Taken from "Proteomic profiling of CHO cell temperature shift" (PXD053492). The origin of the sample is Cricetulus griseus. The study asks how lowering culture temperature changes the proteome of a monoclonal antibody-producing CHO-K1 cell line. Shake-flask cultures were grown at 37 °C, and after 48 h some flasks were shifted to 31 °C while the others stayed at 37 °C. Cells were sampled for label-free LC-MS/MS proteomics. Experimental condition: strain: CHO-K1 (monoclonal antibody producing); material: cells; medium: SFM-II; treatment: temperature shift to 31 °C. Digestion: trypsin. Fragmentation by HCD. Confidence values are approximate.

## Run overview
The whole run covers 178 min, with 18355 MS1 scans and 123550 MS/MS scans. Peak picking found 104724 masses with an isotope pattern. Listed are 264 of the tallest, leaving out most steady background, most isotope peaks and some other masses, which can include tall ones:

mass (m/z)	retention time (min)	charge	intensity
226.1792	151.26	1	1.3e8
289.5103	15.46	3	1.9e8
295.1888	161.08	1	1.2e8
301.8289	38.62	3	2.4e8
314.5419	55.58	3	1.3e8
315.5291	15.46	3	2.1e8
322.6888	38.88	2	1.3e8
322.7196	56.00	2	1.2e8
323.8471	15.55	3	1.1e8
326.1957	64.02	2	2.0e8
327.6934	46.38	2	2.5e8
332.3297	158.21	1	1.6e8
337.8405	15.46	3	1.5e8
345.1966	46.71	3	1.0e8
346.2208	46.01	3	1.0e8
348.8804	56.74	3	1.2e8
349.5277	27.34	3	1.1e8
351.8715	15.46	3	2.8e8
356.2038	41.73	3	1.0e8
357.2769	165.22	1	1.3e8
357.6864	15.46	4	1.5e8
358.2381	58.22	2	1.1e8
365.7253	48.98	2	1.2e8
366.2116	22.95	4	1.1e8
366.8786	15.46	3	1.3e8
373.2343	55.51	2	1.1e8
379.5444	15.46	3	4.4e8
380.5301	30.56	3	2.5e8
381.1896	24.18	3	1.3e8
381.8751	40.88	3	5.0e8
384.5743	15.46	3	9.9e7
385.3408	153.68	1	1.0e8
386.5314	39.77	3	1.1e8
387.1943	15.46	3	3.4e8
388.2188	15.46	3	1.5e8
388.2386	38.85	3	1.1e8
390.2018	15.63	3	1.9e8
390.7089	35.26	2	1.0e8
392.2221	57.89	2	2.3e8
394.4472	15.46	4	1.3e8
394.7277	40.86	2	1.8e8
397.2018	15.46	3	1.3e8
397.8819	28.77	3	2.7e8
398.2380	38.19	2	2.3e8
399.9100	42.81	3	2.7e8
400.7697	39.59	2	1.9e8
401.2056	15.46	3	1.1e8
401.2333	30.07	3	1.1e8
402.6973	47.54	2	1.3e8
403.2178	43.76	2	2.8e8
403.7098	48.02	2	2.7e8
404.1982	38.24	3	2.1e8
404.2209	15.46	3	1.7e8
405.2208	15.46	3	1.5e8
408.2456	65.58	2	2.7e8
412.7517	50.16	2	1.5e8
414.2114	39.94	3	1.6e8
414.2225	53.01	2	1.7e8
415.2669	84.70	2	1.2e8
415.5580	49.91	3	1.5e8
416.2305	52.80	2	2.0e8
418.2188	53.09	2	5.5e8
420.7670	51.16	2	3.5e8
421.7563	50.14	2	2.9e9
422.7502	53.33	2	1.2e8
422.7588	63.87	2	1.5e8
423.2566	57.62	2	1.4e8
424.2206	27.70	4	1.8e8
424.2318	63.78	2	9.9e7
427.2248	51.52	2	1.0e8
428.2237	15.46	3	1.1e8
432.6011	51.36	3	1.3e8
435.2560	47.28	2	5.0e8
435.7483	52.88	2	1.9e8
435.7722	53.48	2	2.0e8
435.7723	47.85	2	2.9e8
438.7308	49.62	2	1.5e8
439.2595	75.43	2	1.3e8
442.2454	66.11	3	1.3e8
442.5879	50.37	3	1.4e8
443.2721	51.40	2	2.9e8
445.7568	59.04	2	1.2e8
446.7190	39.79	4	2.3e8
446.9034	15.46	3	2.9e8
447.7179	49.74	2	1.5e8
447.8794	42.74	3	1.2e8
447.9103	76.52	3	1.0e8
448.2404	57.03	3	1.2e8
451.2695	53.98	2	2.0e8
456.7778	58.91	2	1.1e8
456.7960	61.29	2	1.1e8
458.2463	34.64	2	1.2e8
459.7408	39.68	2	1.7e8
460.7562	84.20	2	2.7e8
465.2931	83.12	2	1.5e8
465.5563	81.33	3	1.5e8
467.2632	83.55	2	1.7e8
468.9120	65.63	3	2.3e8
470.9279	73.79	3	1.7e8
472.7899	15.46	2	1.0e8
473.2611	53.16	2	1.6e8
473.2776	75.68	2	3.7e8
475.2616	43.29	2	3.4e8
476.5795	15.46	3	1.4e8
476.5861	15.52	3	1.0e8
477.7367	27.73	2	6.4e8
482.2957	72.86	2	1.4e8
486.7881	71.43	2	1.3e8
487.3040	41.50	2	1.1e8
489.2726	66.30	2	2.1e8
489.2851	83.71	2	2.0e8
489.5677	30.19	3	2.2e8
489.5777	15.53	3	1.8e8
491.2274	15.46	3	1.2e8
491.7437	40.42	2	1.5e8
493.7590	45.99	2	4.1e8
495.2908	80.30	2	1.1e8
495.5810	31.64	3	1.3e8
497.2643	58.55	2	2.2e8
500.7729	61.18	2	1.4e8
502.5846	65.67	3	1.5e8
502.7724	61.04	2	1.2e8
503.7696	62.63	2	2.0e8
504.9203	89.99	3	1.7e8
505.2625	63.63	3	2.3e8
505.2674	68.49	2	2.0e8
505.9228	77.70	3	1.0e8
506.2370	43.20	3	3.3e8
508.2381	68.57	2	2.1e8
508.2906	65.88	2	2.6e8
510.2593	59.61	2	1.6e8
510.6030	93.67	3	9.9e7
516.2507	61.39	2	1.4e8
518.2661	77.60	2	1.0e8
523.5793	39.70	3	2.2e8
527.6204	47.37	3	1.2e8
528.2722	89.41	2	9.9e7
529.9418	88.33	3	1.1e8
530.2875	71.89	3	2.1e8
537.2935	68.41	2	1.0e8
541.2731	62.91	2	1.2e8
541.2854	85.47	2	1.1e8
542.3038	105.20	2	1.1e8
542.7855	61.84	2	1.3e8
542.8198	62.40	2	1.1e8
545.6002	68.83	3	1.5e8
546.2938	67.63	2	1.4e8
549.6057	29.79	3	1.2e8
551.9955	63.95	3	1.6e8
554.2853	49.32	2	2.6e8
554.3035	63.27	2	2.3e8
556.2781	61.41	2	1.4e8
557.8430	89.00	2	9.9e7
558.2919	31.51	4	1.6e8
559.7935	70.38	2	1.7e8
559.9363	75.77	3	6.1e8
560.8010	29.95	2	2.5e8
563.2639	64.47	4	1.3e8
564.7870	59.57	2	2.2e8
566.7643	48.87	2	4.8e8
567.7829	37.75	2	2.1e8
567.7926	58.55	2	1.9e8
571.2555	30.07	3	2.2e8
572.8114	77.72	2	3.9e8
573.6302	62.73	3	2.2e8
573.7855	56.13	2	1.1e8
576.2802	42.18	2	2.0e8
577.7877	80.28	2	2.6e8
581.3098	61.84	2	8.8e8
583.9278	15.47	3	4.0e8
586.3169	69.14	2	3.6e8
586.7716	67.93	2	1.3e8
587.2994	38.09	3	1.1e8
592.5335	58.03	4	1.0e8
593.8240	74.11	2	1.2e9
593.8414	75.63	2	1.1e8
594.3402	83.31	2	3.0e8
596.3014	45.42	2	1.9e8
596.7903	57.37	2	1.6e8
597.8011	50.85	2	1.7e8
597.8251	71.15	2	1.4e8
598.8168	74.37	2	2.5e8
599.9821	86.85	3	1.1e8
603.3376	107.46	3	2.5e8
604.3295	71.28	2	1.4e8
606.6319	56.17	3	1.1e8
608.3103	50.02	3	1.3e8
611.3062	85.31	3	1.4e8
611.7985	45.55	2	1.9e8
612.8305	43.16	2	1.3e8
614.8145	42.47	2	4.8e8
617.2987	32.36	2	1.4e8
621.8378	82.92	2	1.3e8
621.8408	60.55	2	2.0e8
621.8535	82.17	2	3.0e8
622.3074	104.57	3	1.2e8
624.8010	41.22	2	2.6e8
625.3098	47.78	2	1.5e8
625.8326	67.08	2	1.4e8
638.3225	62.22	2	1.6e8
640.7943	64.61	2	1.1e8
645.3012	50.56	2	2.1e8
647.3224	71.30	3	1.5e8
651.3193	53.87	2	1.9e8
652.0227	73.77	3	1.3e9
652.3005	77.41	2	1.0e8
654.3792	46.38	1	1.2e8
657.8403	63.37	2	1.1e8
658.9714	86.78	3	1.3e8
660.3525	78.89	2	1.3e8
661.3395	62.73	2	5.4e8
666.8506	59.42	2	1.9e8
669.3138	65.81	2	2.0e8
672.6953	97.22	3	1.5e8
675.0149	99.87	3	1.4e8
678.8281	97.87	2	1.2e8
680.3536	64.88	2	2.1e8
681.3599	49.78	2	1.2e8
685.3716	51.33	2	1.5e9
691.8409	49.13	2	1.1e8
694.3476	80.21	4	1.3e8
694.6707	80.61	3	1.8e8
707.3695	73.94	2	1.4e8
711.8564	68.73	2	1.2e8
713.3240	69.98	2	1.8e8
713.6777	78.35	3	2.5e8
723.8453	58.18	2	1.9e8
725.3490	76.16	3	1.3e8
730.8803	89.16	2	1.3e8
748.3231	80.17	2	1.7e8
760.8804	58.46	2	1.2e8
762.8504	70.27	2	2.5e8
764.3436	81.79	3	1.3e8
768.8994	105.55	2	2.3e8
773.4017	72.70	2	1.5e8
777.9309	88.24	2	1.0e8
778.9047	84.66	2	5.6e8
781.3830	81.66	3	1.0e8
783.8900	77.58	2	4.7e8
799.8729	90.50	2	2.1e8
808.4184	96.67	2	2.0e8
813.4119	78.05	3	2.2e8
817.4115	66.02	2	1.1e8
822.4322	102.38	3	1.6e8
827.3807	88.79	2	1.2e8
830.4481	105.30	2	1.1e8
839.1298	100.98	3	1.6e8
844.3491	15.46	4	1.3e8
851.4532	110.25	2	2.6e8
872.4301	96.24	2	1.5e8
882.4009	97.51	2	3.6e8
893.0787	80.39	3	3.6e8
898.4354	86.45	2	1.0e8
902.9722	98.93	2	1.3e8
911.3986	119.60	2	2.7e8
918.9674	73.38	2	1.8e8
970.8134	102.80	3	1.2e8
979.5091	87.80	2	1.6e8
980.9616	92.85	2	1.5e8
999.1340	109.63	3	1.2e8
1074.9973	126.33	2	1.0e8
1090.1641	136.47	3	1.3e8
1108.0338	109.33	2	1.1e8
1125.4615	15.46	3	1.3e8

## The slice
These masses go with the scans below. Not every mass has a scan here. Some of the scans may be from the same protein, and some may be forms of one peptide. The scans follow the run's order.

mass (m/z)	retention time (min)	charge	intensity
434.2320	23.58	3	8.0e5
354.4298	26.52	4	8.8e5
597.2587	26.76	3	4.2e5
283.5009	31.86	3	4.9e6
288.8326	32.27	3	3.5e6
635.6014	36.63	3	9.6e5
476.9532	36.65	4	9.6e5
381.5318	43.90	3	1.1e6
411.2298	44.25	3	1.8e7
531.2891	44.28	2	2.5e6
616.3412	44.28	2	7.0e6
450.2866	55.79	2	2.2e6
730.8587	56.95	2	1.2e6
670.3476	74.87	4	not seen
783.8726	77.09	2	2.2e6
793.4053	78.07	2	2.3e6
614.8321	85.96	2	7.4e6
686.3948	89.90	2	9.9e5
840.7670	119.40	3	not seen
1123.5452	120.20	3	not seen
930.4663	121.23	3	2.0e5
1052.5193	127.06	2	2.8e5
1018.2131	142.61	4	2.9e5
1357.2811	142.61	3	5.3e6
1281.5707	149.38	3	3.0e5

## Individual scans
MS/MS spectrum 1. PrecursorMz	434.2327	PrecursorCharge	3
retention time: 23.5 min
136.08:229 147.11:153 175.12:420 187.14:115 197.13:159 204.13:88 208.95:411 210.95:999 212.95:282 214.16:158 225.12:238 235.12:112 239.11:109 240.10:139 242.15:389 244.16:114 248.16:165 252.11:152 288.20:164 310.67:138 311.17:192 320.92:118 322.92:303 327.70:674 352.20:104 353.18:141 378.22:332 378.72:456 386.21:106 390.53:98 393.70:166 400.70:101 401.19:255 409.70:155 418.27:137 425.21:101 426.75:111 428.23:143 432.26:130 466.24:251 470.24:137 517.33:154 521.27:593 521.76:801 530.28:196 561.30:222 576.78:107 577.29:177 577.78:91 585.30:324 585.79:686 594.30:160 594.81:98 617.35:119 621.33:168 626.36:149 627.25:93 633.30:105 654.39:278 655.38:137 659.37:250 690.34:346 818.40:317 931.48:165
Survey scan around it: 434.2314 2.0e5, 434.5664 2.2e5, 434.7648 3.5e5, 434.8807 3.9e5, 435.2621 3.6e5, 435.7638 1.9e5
Interpretation: LQQLQEEKER
Confidence in the match: 99%
Peak annotations:
175.12 → y(1)
214.16 → a(2)
225.12 → b(2)-NH3
242.15 → b(2)
311.17 → y(7)^3
352.20 → b(3)-H2O
353.18 → b(3)-NH3
400.70 → y(6)-H2O^2
401.19 → y(6)-NH3^2
409.70 → y(6)^2
428.23 → p-H2O^3
432.26 → y(3)
466.24 → y(7)^2
521.27 → y(8)-H2O^2
521.76 → y(8)-NH3^2
530.28 → y(8)^2
561.30 → y(4)
585.30 → y(9)-H2O^2
585.79 → y(9)-NH3^2
594.30 → y(9)^2
690.34 → y(5)
818.40 → y(6)
931.48 → y(7)

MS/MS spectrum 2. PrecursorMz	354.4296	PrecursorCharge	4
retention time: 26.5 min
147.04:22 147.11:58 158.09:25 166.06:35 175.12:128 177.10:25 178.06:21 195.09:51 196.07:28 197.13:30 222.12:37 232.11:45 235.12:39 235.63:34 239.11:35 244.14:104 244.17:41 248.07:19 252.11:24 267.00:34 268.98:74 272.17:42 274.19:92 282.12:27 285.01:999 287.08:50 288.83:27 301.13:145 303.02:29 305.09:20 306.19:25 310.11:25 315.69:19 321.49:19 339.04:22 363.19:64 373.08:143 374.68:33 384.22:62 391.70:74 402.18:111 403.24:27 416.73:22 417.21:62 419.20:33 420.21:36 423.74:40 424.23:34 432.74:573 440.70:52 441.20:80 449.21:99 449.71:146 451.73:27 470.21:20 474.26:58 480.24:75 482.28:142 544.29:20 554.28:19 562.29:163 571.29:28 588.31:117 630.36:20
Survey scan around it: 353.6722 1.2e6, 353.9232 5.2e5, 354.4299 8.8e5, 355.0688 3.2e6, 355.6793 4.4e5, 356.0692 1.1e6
Interpretation: FGSC[+57.0215]VPHTTRPR
Confidence in the match: 99%
Peak annotations:
158.09 → y(1)-NH3
175.12 → y(1)
177.10 → a(2)
272.17 → y(2)
287.08 → int GSC[+57.0215]-H2O
288.83 → y(7)^3
305.09 → int GSC[+57.0215]
315.69 → y(5)^2
384.22 → y(6)^2
423.74 → y(7)-H2O^2
424.23 → y(7)-NH3^2
432.74 → y(7)^2
482.28 → y(8)^2
562.29 → y(9)^2
630.36 → y(5)

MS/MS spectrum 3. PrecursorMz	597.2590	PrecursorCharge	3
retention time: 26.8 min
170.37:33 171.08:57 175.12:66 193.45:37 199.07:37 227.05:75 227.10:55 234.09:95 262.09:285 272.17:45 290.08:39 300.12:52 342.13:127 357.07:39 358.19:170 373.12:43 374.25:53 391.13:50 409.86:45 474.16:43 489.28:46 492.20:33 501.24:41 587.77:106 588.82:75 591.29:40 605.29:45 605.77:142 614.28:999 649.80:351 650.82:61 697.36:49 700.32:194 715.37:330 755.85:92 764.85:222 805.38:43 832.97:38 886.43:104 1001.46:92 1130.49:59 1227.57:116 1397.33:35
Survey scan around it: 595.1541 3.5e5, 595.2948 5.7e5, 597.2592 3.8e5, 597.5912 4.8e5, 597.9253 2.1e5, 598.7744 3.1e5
Interpretation: TC[+57.0215]ETAPEDGNPEDKAR
Confidence in the match: 99%
Peak annotations:
175.12 → y(1)
227.10 → int PE
234.09 → a(2)
262.09 → b(2)
290.08 → int C[+57.0215]E
342.13 → int PED
358.19 → y(6)^2
373.12 → b(3)-H2O
374.25 → y(3)
391.13 → b(3)
474.16 → b(4)-H2O
489.28 → y(4)
501.24 → y(9)^2
605.77 → y(11)-NH3^2
614.28 → y(11)^2
649.80 → y(12)^2
697.36 → y(6)-H2O
700.32 → y(13)^2
715.37 → y(6)
755.85 → y(14)-H2O^2
764.85 → y(14)^2
886.43 → y(8)
1001.46 → y(9)
1130.49 → y(10)
1227.57 → y(11)

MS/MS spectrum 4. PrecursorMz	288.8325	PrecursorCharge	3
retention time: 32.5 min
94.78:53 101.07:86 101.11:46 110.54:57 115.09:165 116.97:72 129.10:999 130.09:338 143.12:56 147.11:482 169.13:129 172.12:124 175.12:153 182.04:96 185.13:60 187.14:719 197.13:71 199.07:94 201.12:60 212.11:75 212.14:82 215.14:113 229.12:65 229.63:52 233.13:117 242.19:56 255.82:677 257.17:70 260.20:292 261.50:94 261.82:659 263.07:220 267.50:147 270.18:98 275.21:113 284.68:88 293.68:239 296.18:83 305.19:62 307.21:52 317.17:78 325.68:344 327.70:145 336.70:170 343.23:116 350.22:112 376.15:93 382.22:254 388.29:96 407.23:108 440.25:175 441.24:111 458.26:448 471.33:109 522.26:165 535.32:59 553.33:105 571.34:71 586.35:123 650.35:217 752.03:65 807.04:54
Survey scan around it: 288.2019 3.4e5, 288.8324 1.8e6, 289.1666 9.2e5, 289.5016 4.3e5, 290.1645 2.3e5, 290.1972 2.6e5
Interpretation: TIKDM[+15.9949]LK
Confidence in the match: 70%
Close rivals: KTLDM[+15.9949]IK 25%
Peak annotations, taking the likeliest candidate:
101.11 → immonium K
129.10 → y(1)-H2O
130.09 → y(1)-NH3
147.11 → y(1)
172.12 → b(3)^2
187.14 → a(2)
197.13 → b(2)-H2O
215.14 → b(2)
229.63 → b(4)^2
242.19 → y(2)-H2O
260.20 → y(2)
267.50 → p-CH4SO^3
293.68 → y(5)-CH4SO^2
317.17 → y(5)-NH3^2
325.68 → y(5)^2
343.23 → b(3)
350.22 → y(6)-CH4SO^2
376.15 → int DM[+15.9949]L
382.22 → y(6)^2
407.23 → y(3)
440.25 → b(4)-H2O
441.24 → b(4)-NH3
458.26 → b(4)
522.26 → y(4)
586.35 → y(5)-CH4SO
650.35 → y(5)

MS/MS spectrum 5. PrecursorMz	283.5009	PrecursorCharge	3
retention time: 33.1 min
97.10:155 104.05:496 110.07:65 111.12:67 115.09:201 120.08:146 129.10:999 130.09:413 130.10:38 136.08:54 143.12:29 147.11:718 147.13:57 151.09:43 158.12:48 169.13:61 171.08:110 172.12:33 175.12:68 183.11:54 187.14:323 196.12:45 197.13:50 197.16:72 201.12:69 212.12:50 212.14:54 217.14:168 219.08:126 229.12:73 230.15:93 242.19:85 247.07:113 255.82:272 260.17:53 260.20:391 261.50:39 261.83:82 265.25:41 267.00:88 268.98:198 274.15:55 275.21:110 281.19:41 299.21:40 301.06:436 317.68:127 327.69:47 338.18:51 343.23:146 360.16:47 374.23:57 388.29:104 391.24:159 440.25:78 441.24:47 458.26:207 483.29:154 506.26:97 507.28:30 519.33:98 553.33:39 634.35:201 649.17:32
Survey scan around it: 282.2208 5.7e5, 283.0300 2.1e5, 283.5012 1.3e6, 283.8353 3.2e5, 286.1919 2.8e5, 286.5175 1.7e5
Interpretation: KTLDMIK
Confidence in the match: 60%
Close rivals: TIKDMLK 5%; something else 35%
Peak annotations, taking the likeliest candidate:
104.05 → immonium M
129.10 → y(1)-H2O
130.09 → y(1)-NH3
147.11 → y(1)
172.12 → b(3)^2
196.12 → y(3)^2
212.14 → b(2)-H2O
230.15 → b(2)
242.19 → y(2)-H2O
260.20 → y(2)
343.23 → b(3)
360.16 → int LDM
391.24 → y(3)
440.25 → b(4)-H2O
458.26 → b(4)
506.26 → y(4)

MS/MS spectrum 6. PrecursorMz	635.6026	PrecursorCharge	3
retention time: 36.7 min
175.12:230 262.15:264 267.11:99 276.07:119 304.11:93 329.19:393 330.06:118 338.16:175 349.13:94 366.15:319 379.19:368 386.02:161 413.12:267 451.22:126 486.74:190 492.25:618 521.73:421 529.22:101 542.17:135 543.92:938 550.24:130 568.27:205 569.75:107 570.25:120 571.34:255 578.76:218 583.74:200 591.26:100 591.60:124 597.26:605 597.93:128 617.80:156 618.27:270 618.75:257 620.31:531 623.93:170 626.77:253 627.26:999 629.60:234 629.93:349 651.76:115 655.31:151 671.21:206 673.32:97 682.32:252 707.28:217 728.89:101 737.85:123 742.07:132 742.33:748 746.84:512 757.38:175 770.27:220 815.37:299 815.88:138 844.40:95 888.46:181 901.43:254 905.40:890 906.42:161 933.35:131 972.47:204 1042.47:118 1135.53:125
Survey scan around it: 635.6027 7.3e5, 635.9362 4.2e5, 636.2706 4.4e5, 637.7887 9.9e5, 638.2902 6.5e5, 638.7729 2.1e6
Interpretation: DC[+57.0215]HEEVYAGSHQYPGR
Confidence in the match: 99%
Peak annotations:
175.12 → y(1)
267.11 → int HE
276.07 → b(2)
329.19 → y(3)
379.19 → y(6)^2
413.12 → b(3)
451.22 → y(8)^2
486.74 → y(9)^2
492.25 → y(4)
542.17 → b(4)
543.92 → y(14)^3
568.27 → y(10)^2
597.26 → y(15)^3
617.80 → y(11)^2
620.31 → y(5)
629.60 → p-H2O^3
629.93 → p-NH3^3
671.21 → b(5)
673.32 → y(12)-H2O^2
682.32 → y(12)^2
707.28 → b(12)^2
737.85 → y(13)-H2O^2
746.84 → y(13)^2
757.38 → y(6)
770.27 → b(6)
815.37 → y(14)^2
844.40 → y(7)
901.43 → y(8)
933.35 → b(7)
972.47 → y(9)
1135.53 → y(10)

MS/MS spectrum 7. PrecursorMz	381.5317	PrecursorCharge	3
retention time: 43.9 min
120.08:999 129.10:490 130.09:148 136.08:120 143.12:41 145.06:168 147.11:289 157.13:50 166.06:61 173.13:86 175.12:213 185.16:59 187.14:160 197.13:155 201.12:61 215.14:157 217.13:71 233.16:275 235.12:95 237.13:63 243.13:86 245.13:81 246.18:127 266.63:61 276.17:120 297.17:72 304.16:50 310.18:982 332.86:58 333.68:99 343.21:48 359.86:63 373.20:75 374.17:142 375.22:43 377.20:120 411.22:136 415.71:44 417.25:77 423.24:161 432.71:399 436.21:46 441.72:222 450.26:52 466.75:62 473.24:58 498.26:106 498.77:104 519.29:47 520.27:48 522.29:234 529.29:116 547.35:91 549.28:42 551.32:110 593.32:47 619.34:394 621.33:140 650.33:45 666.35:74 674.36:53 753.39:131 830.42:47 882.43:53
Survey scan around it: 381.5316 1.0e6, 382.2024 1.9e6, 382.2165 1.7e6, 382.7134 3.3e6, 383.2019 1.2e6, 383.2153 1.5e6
Interpretation: FIESDKFTR
Confidence in the match: 99%
Peak annotations:
120.08 → immonium F
175.12 → y(1)
233.16 → a(2)
276.17 → y(2)
333.68 → y(5)^2
377.20 → y(6)^2
423.24 → y(3)
432.71 → y(7)-H2O^2
441.72 → y(7)^2
498.26 → y(8)^2
551.32 → y(4)
666.35 → y(5)
753.39 → y(6)
882.43 → y(7)

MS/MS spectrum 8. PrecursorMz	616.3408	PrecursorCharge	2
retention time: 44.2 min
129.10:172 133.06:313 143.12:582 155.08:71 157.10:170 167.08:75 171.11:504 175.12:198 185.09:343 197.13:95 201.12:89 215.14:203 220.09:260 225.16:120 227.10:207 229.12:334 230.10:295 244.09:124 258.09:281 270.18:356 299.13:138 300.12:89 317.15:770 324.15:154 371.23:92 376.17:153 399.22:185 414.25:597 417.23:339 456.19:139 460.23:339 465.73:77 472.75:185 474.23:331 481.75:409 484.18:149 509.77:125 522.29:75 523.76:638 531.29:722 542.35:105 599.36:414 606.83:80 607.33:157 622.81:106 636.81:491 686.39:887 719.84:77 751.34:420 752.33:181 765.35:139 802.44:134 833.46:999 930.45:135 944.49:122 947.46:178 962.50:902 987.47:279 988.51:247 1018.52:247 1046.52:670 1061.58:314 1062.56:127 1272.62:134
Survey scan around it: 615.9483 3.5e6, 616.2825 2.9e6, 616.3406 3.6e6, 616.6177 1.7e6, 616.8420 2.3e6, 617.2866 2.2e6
Interpretation: GIVEFSGKPAAR
Confidence in the match: 99%
Peak annotations:
143.12 → a(2)
171.11 → b(2)
175.12 → y(1)
201.12 → int VE-CO
229.12 → int VE
270.18 → b(3)
371.23 → a(4)
399.22 → b(4)
414.25 → y(4)
417.23 → y(8)^2
472.75 → y(9)-H2O^2
481.75 → y(9)^2
522.29 → y(10)-H2O^2
531.29 → y(10)^2
542.35 → y(5)
599.36 → y(6)
607.33 → p-H2O^2
686.39 → y(7)
833.46 → y(8)
944.49 → y(9)-H2O
962.50 → y(9)
1061.58 → y(10)

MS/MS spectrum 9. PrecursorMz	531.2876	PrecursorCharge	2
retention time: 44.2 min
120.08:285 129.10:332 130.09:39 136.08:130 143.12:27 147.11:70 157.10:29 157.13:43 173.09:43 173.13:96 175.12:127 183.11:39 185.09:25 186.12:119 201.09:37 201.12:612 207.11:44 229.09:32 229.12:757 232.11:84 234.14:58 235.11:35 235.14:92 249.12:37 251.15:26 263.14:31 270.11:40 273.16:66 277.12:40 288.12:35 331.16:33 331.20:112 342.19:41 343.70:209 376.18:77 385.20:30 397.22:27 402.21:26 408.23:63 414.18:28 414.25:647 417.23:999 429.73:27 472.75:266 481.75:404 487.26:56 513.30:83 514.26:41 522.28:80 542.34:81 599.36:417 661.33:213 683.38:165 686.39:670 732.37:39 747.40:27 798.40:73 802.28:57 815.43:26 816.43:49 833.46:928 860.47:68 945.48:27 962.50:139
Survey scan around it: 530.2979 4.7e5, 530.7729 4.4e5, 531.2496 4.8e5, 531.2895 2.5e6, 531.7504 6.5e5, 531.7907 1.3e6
Against scan 8, this peptide measures about 170.11 Da lighter. The two peak together, so the shorter may have broken off the longer in the ion source. Recurring here: scan 8's y(4), y(5), y(6), y(7), y(8), y(8)^2, y(9) and y(9)^2. Shifted by that mass: that scan's b(4) to 229.12 (b(2) here).
Interpretation: VEFSGKPAAR
Confidence in the match: 99%
Peak annotations:
120.08 → immonium F
175.12 → y(1)
186.12 → int GK
201.12 → a(2)
207.11 → int FS-CO
229.12 → b(2)
235.11 → int FS
249.12 → int EF-CO
273.16 → int SGK
277.12 → int EF
343.70 → y(7)^2
376.18 → b(3)
397.22 → y(4)-NH3
408.23 → y(8)-H2O^2
414.25 → y(4)
417.23 → y(8)^2
472.75 → y(9)-H2O^2
481.75 → y(9)^2
522.28 → p-H2O^2
542.34 → y(5)
599.36 → y(6)
686.39 → y(7)
833.46 → y(8)
945.48 → y(9)-NH3
962.50 → y(9)

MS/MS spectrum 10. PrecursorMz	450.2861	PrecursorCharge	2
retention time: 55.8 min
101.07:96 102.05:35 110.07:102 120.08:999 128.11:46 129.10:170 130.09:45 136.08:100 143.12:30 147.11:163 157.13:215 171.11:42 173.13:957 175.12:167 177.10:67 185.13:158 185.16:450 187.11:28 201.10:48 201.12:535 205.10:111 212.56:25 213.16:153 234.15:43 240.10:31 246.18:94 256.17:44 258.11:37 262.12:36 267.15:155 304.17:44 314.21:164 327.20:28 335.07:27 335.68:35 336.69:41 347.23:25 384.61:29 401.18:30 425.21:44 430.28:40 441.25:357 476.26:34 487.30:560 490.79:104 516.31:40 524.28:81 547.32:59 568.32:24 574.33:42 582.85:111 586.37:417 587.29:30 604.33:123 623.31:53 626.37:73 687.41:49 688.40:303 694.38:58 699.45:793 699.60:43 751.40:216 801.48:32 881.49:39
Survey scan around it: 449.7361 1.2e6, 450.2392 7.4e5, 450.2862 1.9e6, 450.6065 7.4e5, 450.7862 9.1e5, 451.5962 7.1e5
Interpretation: TVLVGGVVR
Confidence in the match: 98%
Peak annotations:
173.13 → a(2)
175.12 → y(1)
201.12 → b(2)
256.17 → int GVV
314.21 → b(3)
327.20 → int LVGG
430.28 → y(4)
487.30 → y(5)
586.37 → y(6)
699.45 → y(7)
Likely interfering peptide: FGGIVYSR, charge 2, m/z 449.74; its peaks: b(2) 205.10, b(3) 262.12, y(3) 425.21, y(4) 524.28, y(6) 694.38

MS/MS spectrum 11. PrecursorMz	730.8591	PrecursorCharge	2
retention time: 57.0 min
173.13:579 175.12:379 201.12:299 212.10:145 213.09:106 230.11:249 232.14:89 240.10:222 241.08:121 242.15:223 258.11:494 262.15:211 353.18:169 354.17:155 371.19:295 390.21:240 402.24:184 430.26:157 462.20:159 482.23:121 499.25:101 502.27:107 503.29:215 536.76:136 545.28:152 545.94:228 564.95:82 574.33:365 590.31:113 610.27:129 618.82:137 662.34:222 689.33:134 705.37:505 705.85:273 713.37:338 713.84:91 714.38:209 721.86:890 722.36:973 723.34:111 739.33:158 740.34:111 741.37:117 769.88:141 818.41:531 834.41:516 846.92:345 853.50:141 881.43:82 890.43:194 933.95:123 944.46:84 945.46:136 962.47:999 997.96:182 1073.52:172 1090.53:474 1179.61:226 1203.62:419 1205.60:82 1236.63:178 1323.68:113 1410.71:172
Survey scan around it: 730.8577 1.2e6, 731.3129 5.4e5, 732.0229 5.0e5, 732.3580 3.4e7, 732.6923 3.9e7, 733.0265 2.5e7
Interpretation: QELQQEMALQSR
Confidence in the match: 99%
Peak annotations:
175.12 → y(1)
230.11 → a(2)
240.10 → b(2)-H2O
241.08 → b(2)-NH3
242.15 → int LQ
258.11 → b(2)
262.15 → y(2)
354.17 → b(3)-NH3
371.19 → b(3)
390.21 → y(3)
482.23 → b(4)-NH3
499.25 → b(4)
503.29 → y(4)
536.76 → y(9)-H2O^2
574.33 → y(5)
705.37 → y(6)
721.86 → p-H2O^2
722.36 → p-NH3^2
739.33 → b(6)-NH3
834.41 → y(7)
944.46 → y(8)-H2O
962.47 → y(8)
1090.53 → y(9)
1203.62 → y(10)

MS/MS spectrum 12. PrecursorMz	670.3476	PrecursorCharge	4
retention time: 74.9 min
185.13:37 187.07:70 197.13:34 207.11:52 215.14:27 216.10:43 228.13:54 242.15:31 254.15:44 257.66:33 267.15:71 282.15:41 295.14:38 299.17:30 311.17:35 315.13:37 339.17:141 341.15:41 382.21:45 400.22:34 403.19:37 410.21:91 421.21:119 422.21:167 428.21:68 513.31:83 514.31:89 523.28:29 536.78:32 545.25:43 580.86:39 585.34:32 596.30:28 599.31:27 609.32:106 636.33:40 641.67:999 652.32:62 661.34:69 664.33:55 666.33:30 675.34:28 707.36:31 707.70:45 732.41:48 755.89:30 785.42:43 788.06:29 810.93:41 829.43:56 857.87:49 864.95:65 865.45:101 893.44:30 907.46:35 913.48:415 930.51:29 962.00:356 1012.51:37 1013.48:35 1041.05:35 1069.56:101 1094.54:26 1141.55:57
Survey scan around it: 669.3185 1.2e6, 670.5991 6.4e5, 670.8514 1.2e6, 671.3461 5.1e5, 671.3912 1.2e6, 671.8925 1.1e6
Interpretation: EGIGAIGGTPPAFNRPAPGADFAPNKR
Confidence in the match: 99%
Peak annotations:
185.13 → int AI
187.07 → b(2)
216.10 → int GGT
228.13 → int GIG
242.15 → int IGA
257.66 → y(4)^2
282.15 → b(3)-H2O
299.17 → int GIGA
339.17 → b(4)-H2O
341.15 → int PGAD
400.22 → a(5)
410.21 → b(5)-H2O
428.21 → b(5)
514.31 → y(4)
523.28 → b(6)-H2O
536.78 → y(10)^2
585.34 → y(5)
609.32 → y(17)^3
641.67 → y(18)^3
675.34 → y(19)^3
732.41 → y(6)
755.89 → y(14)^2
829.43 → y(15)^2
864.95 → y(16)^2
865.45 → y(16)^2 13C
907.46 → b(20)-H2O^2
913.48 → y(17)^2
962.00 → y(18)^2
1012.51 → y(19)^2
1041.05 → y(20)^2
1069.56 → y(21)^2

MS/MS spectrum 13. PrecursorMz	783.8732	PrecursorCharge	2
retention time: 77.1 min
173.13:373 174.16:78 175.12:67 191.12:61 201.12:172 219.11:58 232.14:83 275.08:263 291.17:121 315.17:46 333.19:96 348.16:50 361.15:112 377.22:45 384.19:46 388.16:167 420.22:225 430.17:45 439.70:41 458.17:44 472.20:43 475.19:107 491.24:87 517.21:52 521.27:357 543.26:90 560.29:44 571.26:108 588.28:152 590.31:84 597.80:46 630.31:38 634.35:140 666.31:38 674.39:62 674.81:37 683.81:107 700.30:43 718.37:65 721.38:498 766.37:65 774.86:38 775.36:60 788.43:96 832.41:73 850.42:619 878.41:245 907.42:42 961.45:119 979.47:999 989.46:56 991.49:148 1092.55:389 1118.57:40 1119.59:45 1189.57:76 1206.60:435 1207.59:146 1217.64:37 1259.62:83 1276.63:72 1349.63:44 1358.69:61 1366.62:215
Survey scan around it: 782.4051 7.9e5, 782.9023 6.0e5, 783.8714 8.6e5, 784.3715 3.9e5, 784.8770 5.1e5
Interpretation: SLC[+57.0215]NLEESITSTGR
Confidence in the match: 99%
Peak annotations:
173.13 → a(2)
175.12 → y(1)
201.12 → b(2)
232.14 → y(2)
275.08 → int C[+57.0215]N
333.19 → y(3)
361.15 → b(3)
388.16 → int LC[+57.0215]N
420.22 → y(4)
458.17 → b(4)-NH3
475.19 → b(4)
521.27 → y(5)
560.29 → a(5)
571.26 → b(5)-NH3
588.28 → b(5)
634.35 → y(6)
674.81 → y(12)-H2O^2
683.81 → y(12)^2
700.30 → b(6)-NH3
721.38 → y(7)
774.86 → p-H2O^2
775.36 → p-NH3^2
832.41 → y(8)-H2O
850.42 → y(8)
961.45 → y(9)-H2O
979.47 → y(9)
1092.55 → y(10)
1189.57 → y(11)-NH3
1206.60 → y(11)
1366.62 → y(12)

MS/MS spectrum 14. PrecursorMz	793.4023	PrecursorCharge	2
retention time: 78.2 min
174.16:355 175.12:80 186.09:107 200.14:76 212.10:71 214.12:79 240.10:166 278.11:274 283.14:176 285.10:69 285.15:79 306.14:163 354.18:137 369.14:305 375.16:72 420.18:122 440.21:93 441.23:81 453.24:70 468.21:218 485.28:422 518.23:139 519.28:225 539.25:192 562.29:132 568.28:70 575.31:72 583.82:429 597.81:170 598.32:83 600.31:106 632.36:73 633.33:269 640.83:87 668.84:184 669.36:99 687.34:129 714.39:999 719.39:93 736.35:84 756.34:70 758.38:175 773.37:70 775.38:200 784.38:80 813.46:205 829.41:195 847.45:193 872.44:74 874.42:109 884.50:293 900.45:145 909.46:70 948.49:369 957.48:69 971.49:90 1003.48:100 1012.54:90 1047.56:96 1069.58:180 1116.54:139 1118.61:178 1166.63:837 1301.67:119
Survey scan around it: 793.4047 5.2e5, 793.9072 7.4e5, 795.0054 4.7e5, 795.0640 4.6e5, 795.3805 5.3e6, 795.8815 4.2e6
Interpretation: AAYNPGQAVPWNAVK
Confidence in the match: 90%
Peak annotations:
283.14 → int PGQ
285.15 → int NAV
306.14 → b(3)
354.18 → int PGQA
375.16 → int YNP
420.18 → b(4)
453.24 → int PGQAV
575.31 → y(11)-NH3^2
583.82 → y(11)^2
600.31 → y(5)-NH3
640.83 → y(12)^2
714.39 → y(6)
756.34 → b(8)-NH3
773.37 → b(8)
813.46 → y(7)
872.44 → b(9)
884.50 → y(8)
1012.54 → y(9)
1069.58 → y(10)
1166.63 → y(11)

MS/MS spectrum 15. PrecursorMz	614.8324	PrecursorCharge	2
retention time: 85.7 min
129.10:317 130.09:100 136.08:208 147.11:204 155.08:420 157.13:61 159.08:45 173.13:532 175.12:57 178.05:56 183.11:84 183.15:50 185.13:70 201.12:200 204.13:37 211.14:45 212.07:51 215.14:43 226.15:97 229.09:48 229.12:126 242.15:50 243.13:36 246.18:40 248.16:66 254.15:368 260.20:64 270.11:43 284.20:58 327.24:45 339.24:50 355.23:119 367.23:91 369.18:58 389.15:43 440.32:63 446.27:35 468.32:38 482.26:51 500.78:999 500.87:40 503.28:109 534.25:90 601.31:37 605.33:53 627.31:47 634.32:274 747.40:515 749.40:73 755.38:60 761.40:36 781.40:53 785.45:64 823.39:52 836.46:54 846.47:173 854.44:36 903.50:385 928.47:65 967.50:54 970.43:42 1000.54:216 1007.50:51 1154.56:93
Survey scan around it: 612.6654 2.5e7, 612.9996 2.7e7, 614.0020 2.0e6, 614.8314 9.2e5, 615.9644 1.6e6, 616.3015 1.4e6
Interpretation: LDPGVIMEQVK
Confidence in the match: 99%
Peak annotations:
129.10 → y(1)-H2O
130.09 → y(1)-NH3
147.11 → y(1)
155.08 → int PG
201.12 → a(2)
229.12 → b(2)
246.18 → y(2)
254.15 → int PGV
270.11 → int DPG
367.23 → int PGVI
369.18 → int DPGV
389.15 → int MEQ
482.26 → b(5)
500.78 → y(9)^2
503.28 → y(4)
627.31 → int PGVIME
634.32 → y(5)
747.40 → y(6)
846.47 → y(7)
903.50 → y(8)
1000.54 → y(9)

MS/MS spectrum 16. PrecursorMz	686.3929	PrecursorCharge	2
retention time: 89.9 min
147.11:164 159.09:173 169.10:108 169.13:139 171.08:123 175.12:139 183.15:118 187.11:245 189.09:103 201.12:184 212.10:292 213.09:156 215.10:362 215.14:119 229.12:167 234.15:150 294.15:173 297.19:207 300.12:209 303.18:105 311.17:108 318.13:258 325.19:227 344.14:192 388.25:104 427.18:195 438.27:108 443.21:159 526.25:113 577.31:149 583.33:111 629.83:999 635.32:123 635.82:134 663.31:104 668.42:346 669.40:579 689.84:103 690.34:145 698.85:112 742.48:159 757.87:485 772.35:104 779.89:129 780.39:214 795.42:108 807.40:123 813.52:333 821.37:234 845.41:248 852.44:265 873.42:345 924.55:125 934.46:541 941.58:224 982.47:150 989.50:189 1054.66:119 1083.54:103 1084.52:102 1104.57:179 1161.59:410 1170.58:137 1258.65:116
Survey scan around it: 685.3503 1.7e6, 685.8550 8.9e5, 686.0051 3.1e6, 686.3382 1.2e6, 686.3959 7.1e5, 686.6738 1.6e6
Interpretation: STELQALQILQK
Confidence in the match: 90%
Peak annotations:
147.11 → y(1)
171.08 → b(2)-H2O
189.09 → b(2)
300.12 → b(3)-H2O
318.13 → b(3)
388.25 → y(3)
742.48 → y(6)
813.52 → y(7)
924.55 → y(8)-NH3
941.58 → y(8)
1054.66 → y(9)

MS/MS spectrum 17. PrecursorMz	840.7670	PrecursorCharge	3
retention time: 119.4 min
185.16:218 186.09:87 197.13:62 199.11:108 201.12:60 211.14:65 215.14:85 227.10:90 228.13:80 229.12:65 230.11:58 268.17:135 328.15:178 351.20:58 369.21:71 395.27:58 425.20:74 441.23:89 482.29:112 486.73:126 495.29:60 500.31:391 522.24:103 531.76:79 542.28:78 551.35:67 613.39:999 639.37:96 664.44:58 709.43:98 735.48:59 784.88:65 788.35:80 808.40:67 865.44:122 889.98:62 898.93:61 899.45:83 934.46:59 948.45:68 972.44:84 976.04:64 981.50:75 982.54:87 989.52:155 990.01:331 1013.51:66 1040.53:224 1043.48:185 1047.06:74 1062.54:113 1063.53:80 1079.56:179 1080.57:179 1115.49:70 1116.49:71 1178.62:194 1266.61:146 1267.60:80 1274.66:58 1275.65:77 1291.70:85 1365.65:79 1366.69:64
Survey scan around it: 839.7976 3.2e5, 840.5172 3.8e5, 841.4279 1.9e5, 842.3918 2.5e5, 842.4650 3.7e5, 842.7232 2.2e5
Interpretation: TPEITPMTEDILVTLGKEEFQK with an M+1 precursor
Confidence in the match: 90%
Peak annotations:
199.11 → b(2)
328.15 → b(3)
441.23 → b(4)
542.28 → b(5)
865.44 → y(7)
989.52 → y(17)^2
990.01 → y(17)^2 13C
1040.53 → b(19)-H2O^2
1062.54 → y(9)-NH3
1079.56 → y(9)
1080.57 → y(9) 13C
1115.49 → b(10)
1116.49 → b(10) 13C
1178.62 → y(10)
1291.70 → y(11)

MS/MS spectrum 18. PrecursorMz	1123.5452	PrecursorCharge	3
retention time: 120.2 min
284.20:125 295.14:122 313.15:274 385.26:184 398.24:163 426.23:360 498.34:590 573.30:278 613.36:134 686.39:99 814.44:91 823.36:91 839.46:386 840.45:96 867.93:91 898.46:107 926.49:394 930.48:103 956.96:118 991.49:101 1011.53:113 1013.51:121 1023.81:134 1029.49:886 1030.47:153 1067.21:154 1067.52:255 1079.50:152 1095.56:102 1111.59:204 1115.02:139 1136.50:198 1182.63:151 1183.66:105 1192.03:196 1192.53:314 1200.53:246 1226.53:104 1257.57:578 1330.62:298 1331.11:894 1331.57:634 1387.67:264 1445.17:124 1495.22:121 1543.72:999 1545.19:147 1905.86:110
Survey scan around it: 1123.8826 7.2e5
Interpretation: GIIPTNLFLQDEDEDEDELAGKSPEDLPLR
Confidence in the match: 90%
Peak annotations:
284.20 → b(3)
313.15 → int PTN
385.26 → y(3)
426.23 → int IPTN
498.34 → y(4)
573.30 → int PTNLF
613.36 → y(5)
686.39 → int PTNLFL
839.46 → y(7)
926.49 → y(8)
956.96 → y(17)^2
1111.59 → y(10)
1136.50 → y(20)^2
1182.63 → y(11)
1192.03 → y(21)-NH3^2
1192.53 → y(21)-NH3^2 13C
1200.53 → y(21)^2
1330.62 → y(23)^2
1331.11 → y(23)^2 13C

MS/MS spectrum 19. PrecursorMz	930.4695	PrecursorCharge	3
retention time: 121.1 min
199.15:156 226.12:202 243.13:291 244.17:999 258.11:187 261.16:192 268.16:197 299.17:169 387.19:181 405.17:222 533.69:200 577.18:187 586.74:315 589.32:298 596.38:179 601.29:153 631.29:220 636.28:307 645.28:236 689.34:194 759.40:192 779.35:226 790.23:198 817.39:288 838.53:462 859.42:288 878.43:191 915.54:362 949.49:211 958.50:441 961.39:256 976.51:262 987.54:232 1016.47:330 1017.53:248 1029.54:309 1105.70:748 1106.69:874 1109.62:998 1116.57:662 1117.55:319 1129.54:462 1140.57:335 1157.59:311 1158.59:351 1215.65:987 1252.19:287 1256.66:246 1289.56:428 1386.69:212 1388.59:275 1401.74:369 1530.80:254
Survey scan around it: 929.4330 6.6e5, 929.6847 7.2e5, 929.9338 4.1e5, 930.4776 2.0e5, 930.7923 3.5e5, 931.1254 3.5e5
Interpretation: NSQLDKNSEIFQEVQAVC[+57.0215]DALGVPK
Confidence in the match: 90%
Peak annotations:
244.17 → y(2)
299.17 → int VQA
405.17 → int FQE
859.42 → y(8)
958.50 → y(9)
1016.47 → b(9)
1029.54 → y(10)
1116.57 → y(20)^2
1129.54 → b(10)
1140.57 → y(11)-NH3
1157.59 → y(11)
1158.59 → y(11) 13C
1256.66 → y(12)
Likely interfering peptide: GLC[+57.0215]ESVVEADLVEALEK, charge 2, m/z 930.96; its peaks: y(5) 589.32, y(9) 987.54, y(11) 1215.65, y(13) 1401.74

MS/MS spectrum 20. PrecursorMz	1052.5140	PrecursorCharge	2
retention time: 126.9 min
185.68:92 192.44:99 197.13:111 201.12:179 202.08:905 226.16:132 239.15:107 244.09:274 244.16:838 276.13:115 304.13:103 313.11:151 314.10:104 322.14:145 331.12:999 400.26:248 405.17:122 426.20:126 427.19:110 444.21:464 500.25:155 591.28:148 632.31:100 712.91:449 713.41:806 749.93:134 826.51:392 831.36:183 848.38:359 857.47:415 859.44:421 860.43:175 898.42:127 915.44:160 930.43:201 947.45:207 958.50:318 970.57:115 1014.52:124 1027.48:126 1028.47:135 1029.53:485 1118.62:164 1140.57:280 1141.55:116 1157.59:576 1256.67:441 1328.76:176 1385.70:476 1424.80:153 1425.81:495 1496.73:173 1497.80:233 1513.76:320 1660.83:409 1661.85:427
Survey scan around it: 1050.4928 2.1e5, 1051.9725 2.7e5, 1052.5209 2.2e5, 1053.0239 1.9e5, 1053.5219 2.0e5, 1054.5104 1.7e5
Compared with scan 19, the neutral mass is about 685.37 Da lighter. Recurring here: that scan's y(2), y(8), y(9), y(10), y(11) and y(12).
Interpretation: NSEIFQEVQAVC[+57.0215]DALGVPK
Confidence in the match: 99%
Peak annotations:
197.13 → int VP
202.08 → b(2)
226.16 → y(2)-H2O
244.16 → y(2)
276.13 → int FQ
313.11 → b(3)-H2O
314.10 → b(3)-NH3
331.12 → b(3)
400.26 → y(4)
405.17 → int FQE
426.20 → b(4)-H2O
427.19 → b(4)-NH3
444.21 → b(4)
591.28 → b(5)
831.36 → b(7)-NH3
848.38 → b(7)
859.44 → y(8)
930.43 → b(8)-NH3
947.45 → b(8)
958.50 → y(9)
1029.53 → y(10)
1140.57 → y(11)-NH3
1157.59 → y(11)
1256.67 → y(12)
1385.70 → y(13)
1496.73 → y(14)-NH3
1513.76 → y(14)
1660.83 → y(15)

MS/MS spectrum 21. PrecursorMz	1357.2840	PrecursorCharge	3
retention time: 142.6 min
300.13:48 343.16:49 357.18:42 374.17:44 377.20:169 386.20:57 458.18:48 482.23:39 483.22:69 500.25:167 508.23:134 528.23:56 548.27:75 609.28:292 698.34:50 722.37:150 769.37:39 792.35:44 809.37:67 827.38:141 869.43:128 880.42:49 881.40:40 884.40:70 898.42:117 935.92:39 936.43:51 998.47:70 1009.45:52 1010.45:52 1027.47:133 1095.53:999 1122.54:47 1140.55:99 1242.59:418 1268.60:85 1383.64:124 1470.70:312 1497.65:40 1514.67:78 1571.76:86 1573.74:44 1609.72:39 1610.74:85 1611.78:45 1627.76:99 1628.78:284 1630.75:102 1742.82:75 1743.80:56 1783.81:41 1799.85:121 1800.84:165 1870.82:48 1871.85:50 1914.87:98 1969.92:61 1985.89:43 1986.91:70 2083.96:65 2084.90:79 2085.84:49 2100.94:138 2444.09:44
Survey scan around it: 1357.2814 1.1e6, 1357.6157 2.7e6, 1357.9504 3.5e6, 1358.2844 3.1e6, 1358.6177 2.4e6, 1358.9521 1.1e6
Interpretation: SLGQNPTEAELQDMINEVDADGNGTIDFPEFLTMMAR
Confidence in the match: 99%
Peak annotations:
300.13 → int GQN
343.16 → int NEV
357.18 → int LQD
374.17 → int FPE
377.20 → y(3)
386.20 → b(4)
458.18 → int NEVD
482.23 → b(5)-H2O
483.22 → b(5)-NH3
500.25 → b(5)
508.23 → y(4)
528.23 → int PTEAE
548.27 → y(9)^2
609.28 → y(5)
698.34 → b(7)
722.37 → y(6)
809.37 → b(8)-H2O
827.38 → b(8)
869.43 → y(7)
880.42 → b(9)-H2O
881.40 → b(9)-NH3
898.42 → b(9)
998.47 → y(8)
1009.45 → b(10)-H2O
1010.45 → b(10)-H2O 13C
1027.47 → b(10)
1095.53 → y(9)
1122.54 → b(11)-H2O
1140.55 → b(11)
1242.59 → y(10)
1268.60 → b(12)
1383.64 → b(13)
1470.70 → y(12)
1497.65 → b(14)-NH3
1514.67 → b(14)
1571.76 → y(13)
1610.74 → b(15)-NH3
1627.76 → b(15)
1628.78 → y(14)
1742.82 → y(15)
1799.85 → y(16)
1800.84 → y(16) 13C
1914.87 → y(17)
1969.92 → b(18)
1985.89 → y(18)
1986.91 → y(18) 13C
2100.94 → y(19)

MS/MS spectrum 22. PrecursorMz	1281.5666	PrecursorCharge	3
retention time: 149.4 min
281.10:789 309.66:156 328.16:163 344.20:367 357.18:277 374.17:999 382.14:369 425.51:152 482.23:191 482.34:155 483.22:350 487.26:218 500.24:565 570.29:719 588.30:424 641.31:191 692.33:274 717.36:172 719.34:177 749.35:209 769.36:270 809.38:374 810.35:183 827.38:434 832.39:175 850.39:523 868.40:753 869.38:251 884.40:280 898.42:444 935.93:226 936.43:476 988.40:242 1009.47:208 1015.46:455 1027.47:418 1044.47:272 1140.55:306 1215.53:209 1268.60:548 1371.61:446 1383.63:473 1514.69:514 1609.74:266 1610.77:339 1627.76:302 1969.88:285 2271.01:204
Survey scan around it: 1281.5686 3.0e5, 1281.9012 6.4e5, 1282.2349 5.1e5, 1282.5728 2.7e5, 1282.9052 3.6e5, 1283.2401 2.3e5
Relative to scan 21, the neutral mass is about 227.15 Da lighter. The peaks in common include scan 21's b(9), b(10), b(11), b(12), b(13), b(14), b(15) and b(18). Shifted by that mass: scan 21's y(10) to 1015.46 (y(8) here).
Interpretation: SLGQNPTEAELQDMINEVDADGNGTIDFPEFLTMM
Confidence in the match: 90%
Peak annotations:
281.10 → y(2)
357.18 → int LQD
374.17 → int FPE
382.14 → y(3)
482.23 → b(5)-H2O
483.22 → b(5)-NH3
500.24 → b(5)
588.30 → int PEFLT
641.31 → int PTEAEL
719.34 → int PEFLTM
809.38 → b(8)-H2O
827.38 → b(8)
850.39 → y(7)-H2O
868.40 → y(7)
898.42 → b(9)
1009.47 → b(10)-H2O
1015.46 → y(8)
1027.47 → b(10)
1140.55 → b(11)
1268.60 → b(12)
1383.63 → b(13)
1514.69 → b(14)
1609.74 → b(15)-H2O
1627.76 → b(15)
1969.88 → b(18)
2271.01 → b(21)

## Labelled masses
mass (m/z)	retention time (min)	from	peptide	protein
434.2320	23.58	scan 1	LQQLQEEKER	Def6
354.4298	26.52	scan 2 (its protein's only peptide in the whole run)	FGSC[+57.0215]VPHTTRPR	Disks large-like 3 (G3I1G0) (rests on one peptide)
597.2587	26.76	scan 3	TC[+57.0215]ETAPEDGNPEDKAR	A-kinase anchor protein 8 (A0A061HZM1)
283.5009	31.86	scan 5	KTLDMIK (uncertain)	Hsp90b1, if the peptide is right
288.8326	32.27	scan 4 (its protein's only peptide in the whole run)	TIKDM[+15.9949]LK (uncertain)	Centromere protein K-like protein (A0A061IIN0), if the peptide is right (rests on one peptide)
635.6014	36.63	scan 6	DC[+57.0215]HEEVYAGSHQYPGR	Golgi resident protein GCP60 (A0A8C2LIF3)
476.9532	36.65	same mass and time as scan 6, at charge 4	DC[+57.0215]HEEVYAGSHQYPGR	Golgi resident protein GCP60 (A0A8C2LIF3)
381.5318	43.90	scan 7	FIESDKFTR	Grk2
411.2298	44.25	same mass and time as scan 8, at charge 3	GIVEFSGKPAAR	Nono
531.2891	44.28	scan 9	VEFSGKPAAR	Nono
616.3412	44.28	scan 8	GIVEFSGKPAAR	Nono
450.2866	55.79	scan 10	TVLVGGVVR	Bop1
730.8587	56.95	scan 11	QELQQEMALQSR	Def6
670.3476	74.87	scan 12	EGIGAIGGTPPAFNRPAPGADFAPNKR	Nono
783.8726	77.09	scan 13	SLC[+57.0215]NLEESITSTGR	Fam98b
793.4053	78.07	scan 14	AAYNPGQAVPWNAVK	Ccar2
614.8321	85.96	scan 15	LDPGVIMEQVK	Timm13
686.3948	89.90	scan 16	STELQALQILQK	Fam98b
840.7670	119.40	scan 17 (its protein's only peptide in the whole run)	TPEITPMTEDILVTLGKEEFQK with an M+1 precursor	Centromere protein K-like protein (A0A061IIN0) (rests on one peptide)
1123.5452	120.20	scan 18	GIIPTNLFLQDEDEDEDELAGKSPEDLPLR	Wfs1
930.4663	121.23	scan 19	NSQLDKNSEIFQEVQAVC[+57.0215]DALGVPK	Fam98b
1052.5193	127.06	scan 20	NSEIFQEVQAVC[+57.0215]DALGVPK	Fam98b
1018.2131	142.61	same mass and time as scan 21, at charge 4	SLGQNPTEAELQDMINEVDADGNGTIDFPEFLTMMAR	Calm1
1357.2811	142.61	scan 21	SLGQNPTEAELQDMINEVDADGNGTIDFPEFLTMMAR	Calm1
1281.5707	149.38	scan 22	SLGQNPTEAELQDMINEVDADGNGTIDFPEFLTMM	Calm1

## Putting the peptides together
- Scans 1 and 11: 2 peptides of IRF4-binding protein (Def6, A0A9J7KDS9). These scans cover residues 354-363 and 496-507 of its 634 residues.
- Scans 8, 9 and 12: 3 peptides of Non-POU domain-containing octamer-binding protein (Nono, A0A8C2L8F1). These scans cover residues 192-203 and 443-469 of its 472 residues.
- Scans 13, 16, 19 and 20: 4 peptides of LOW QUALITY PROTEIN: protein FAM98B isoform X2 (Fam98b, A0A9J7JLZ0). These scans cover residues 61-74, 121-132 and 137-161 of its 428 residues.
- Scans 21 and 22: 2 peptides of Calmodulin 1 (Calm1, A0A8C2M4W3). These scans cover residues 84-120 of its 194 residues.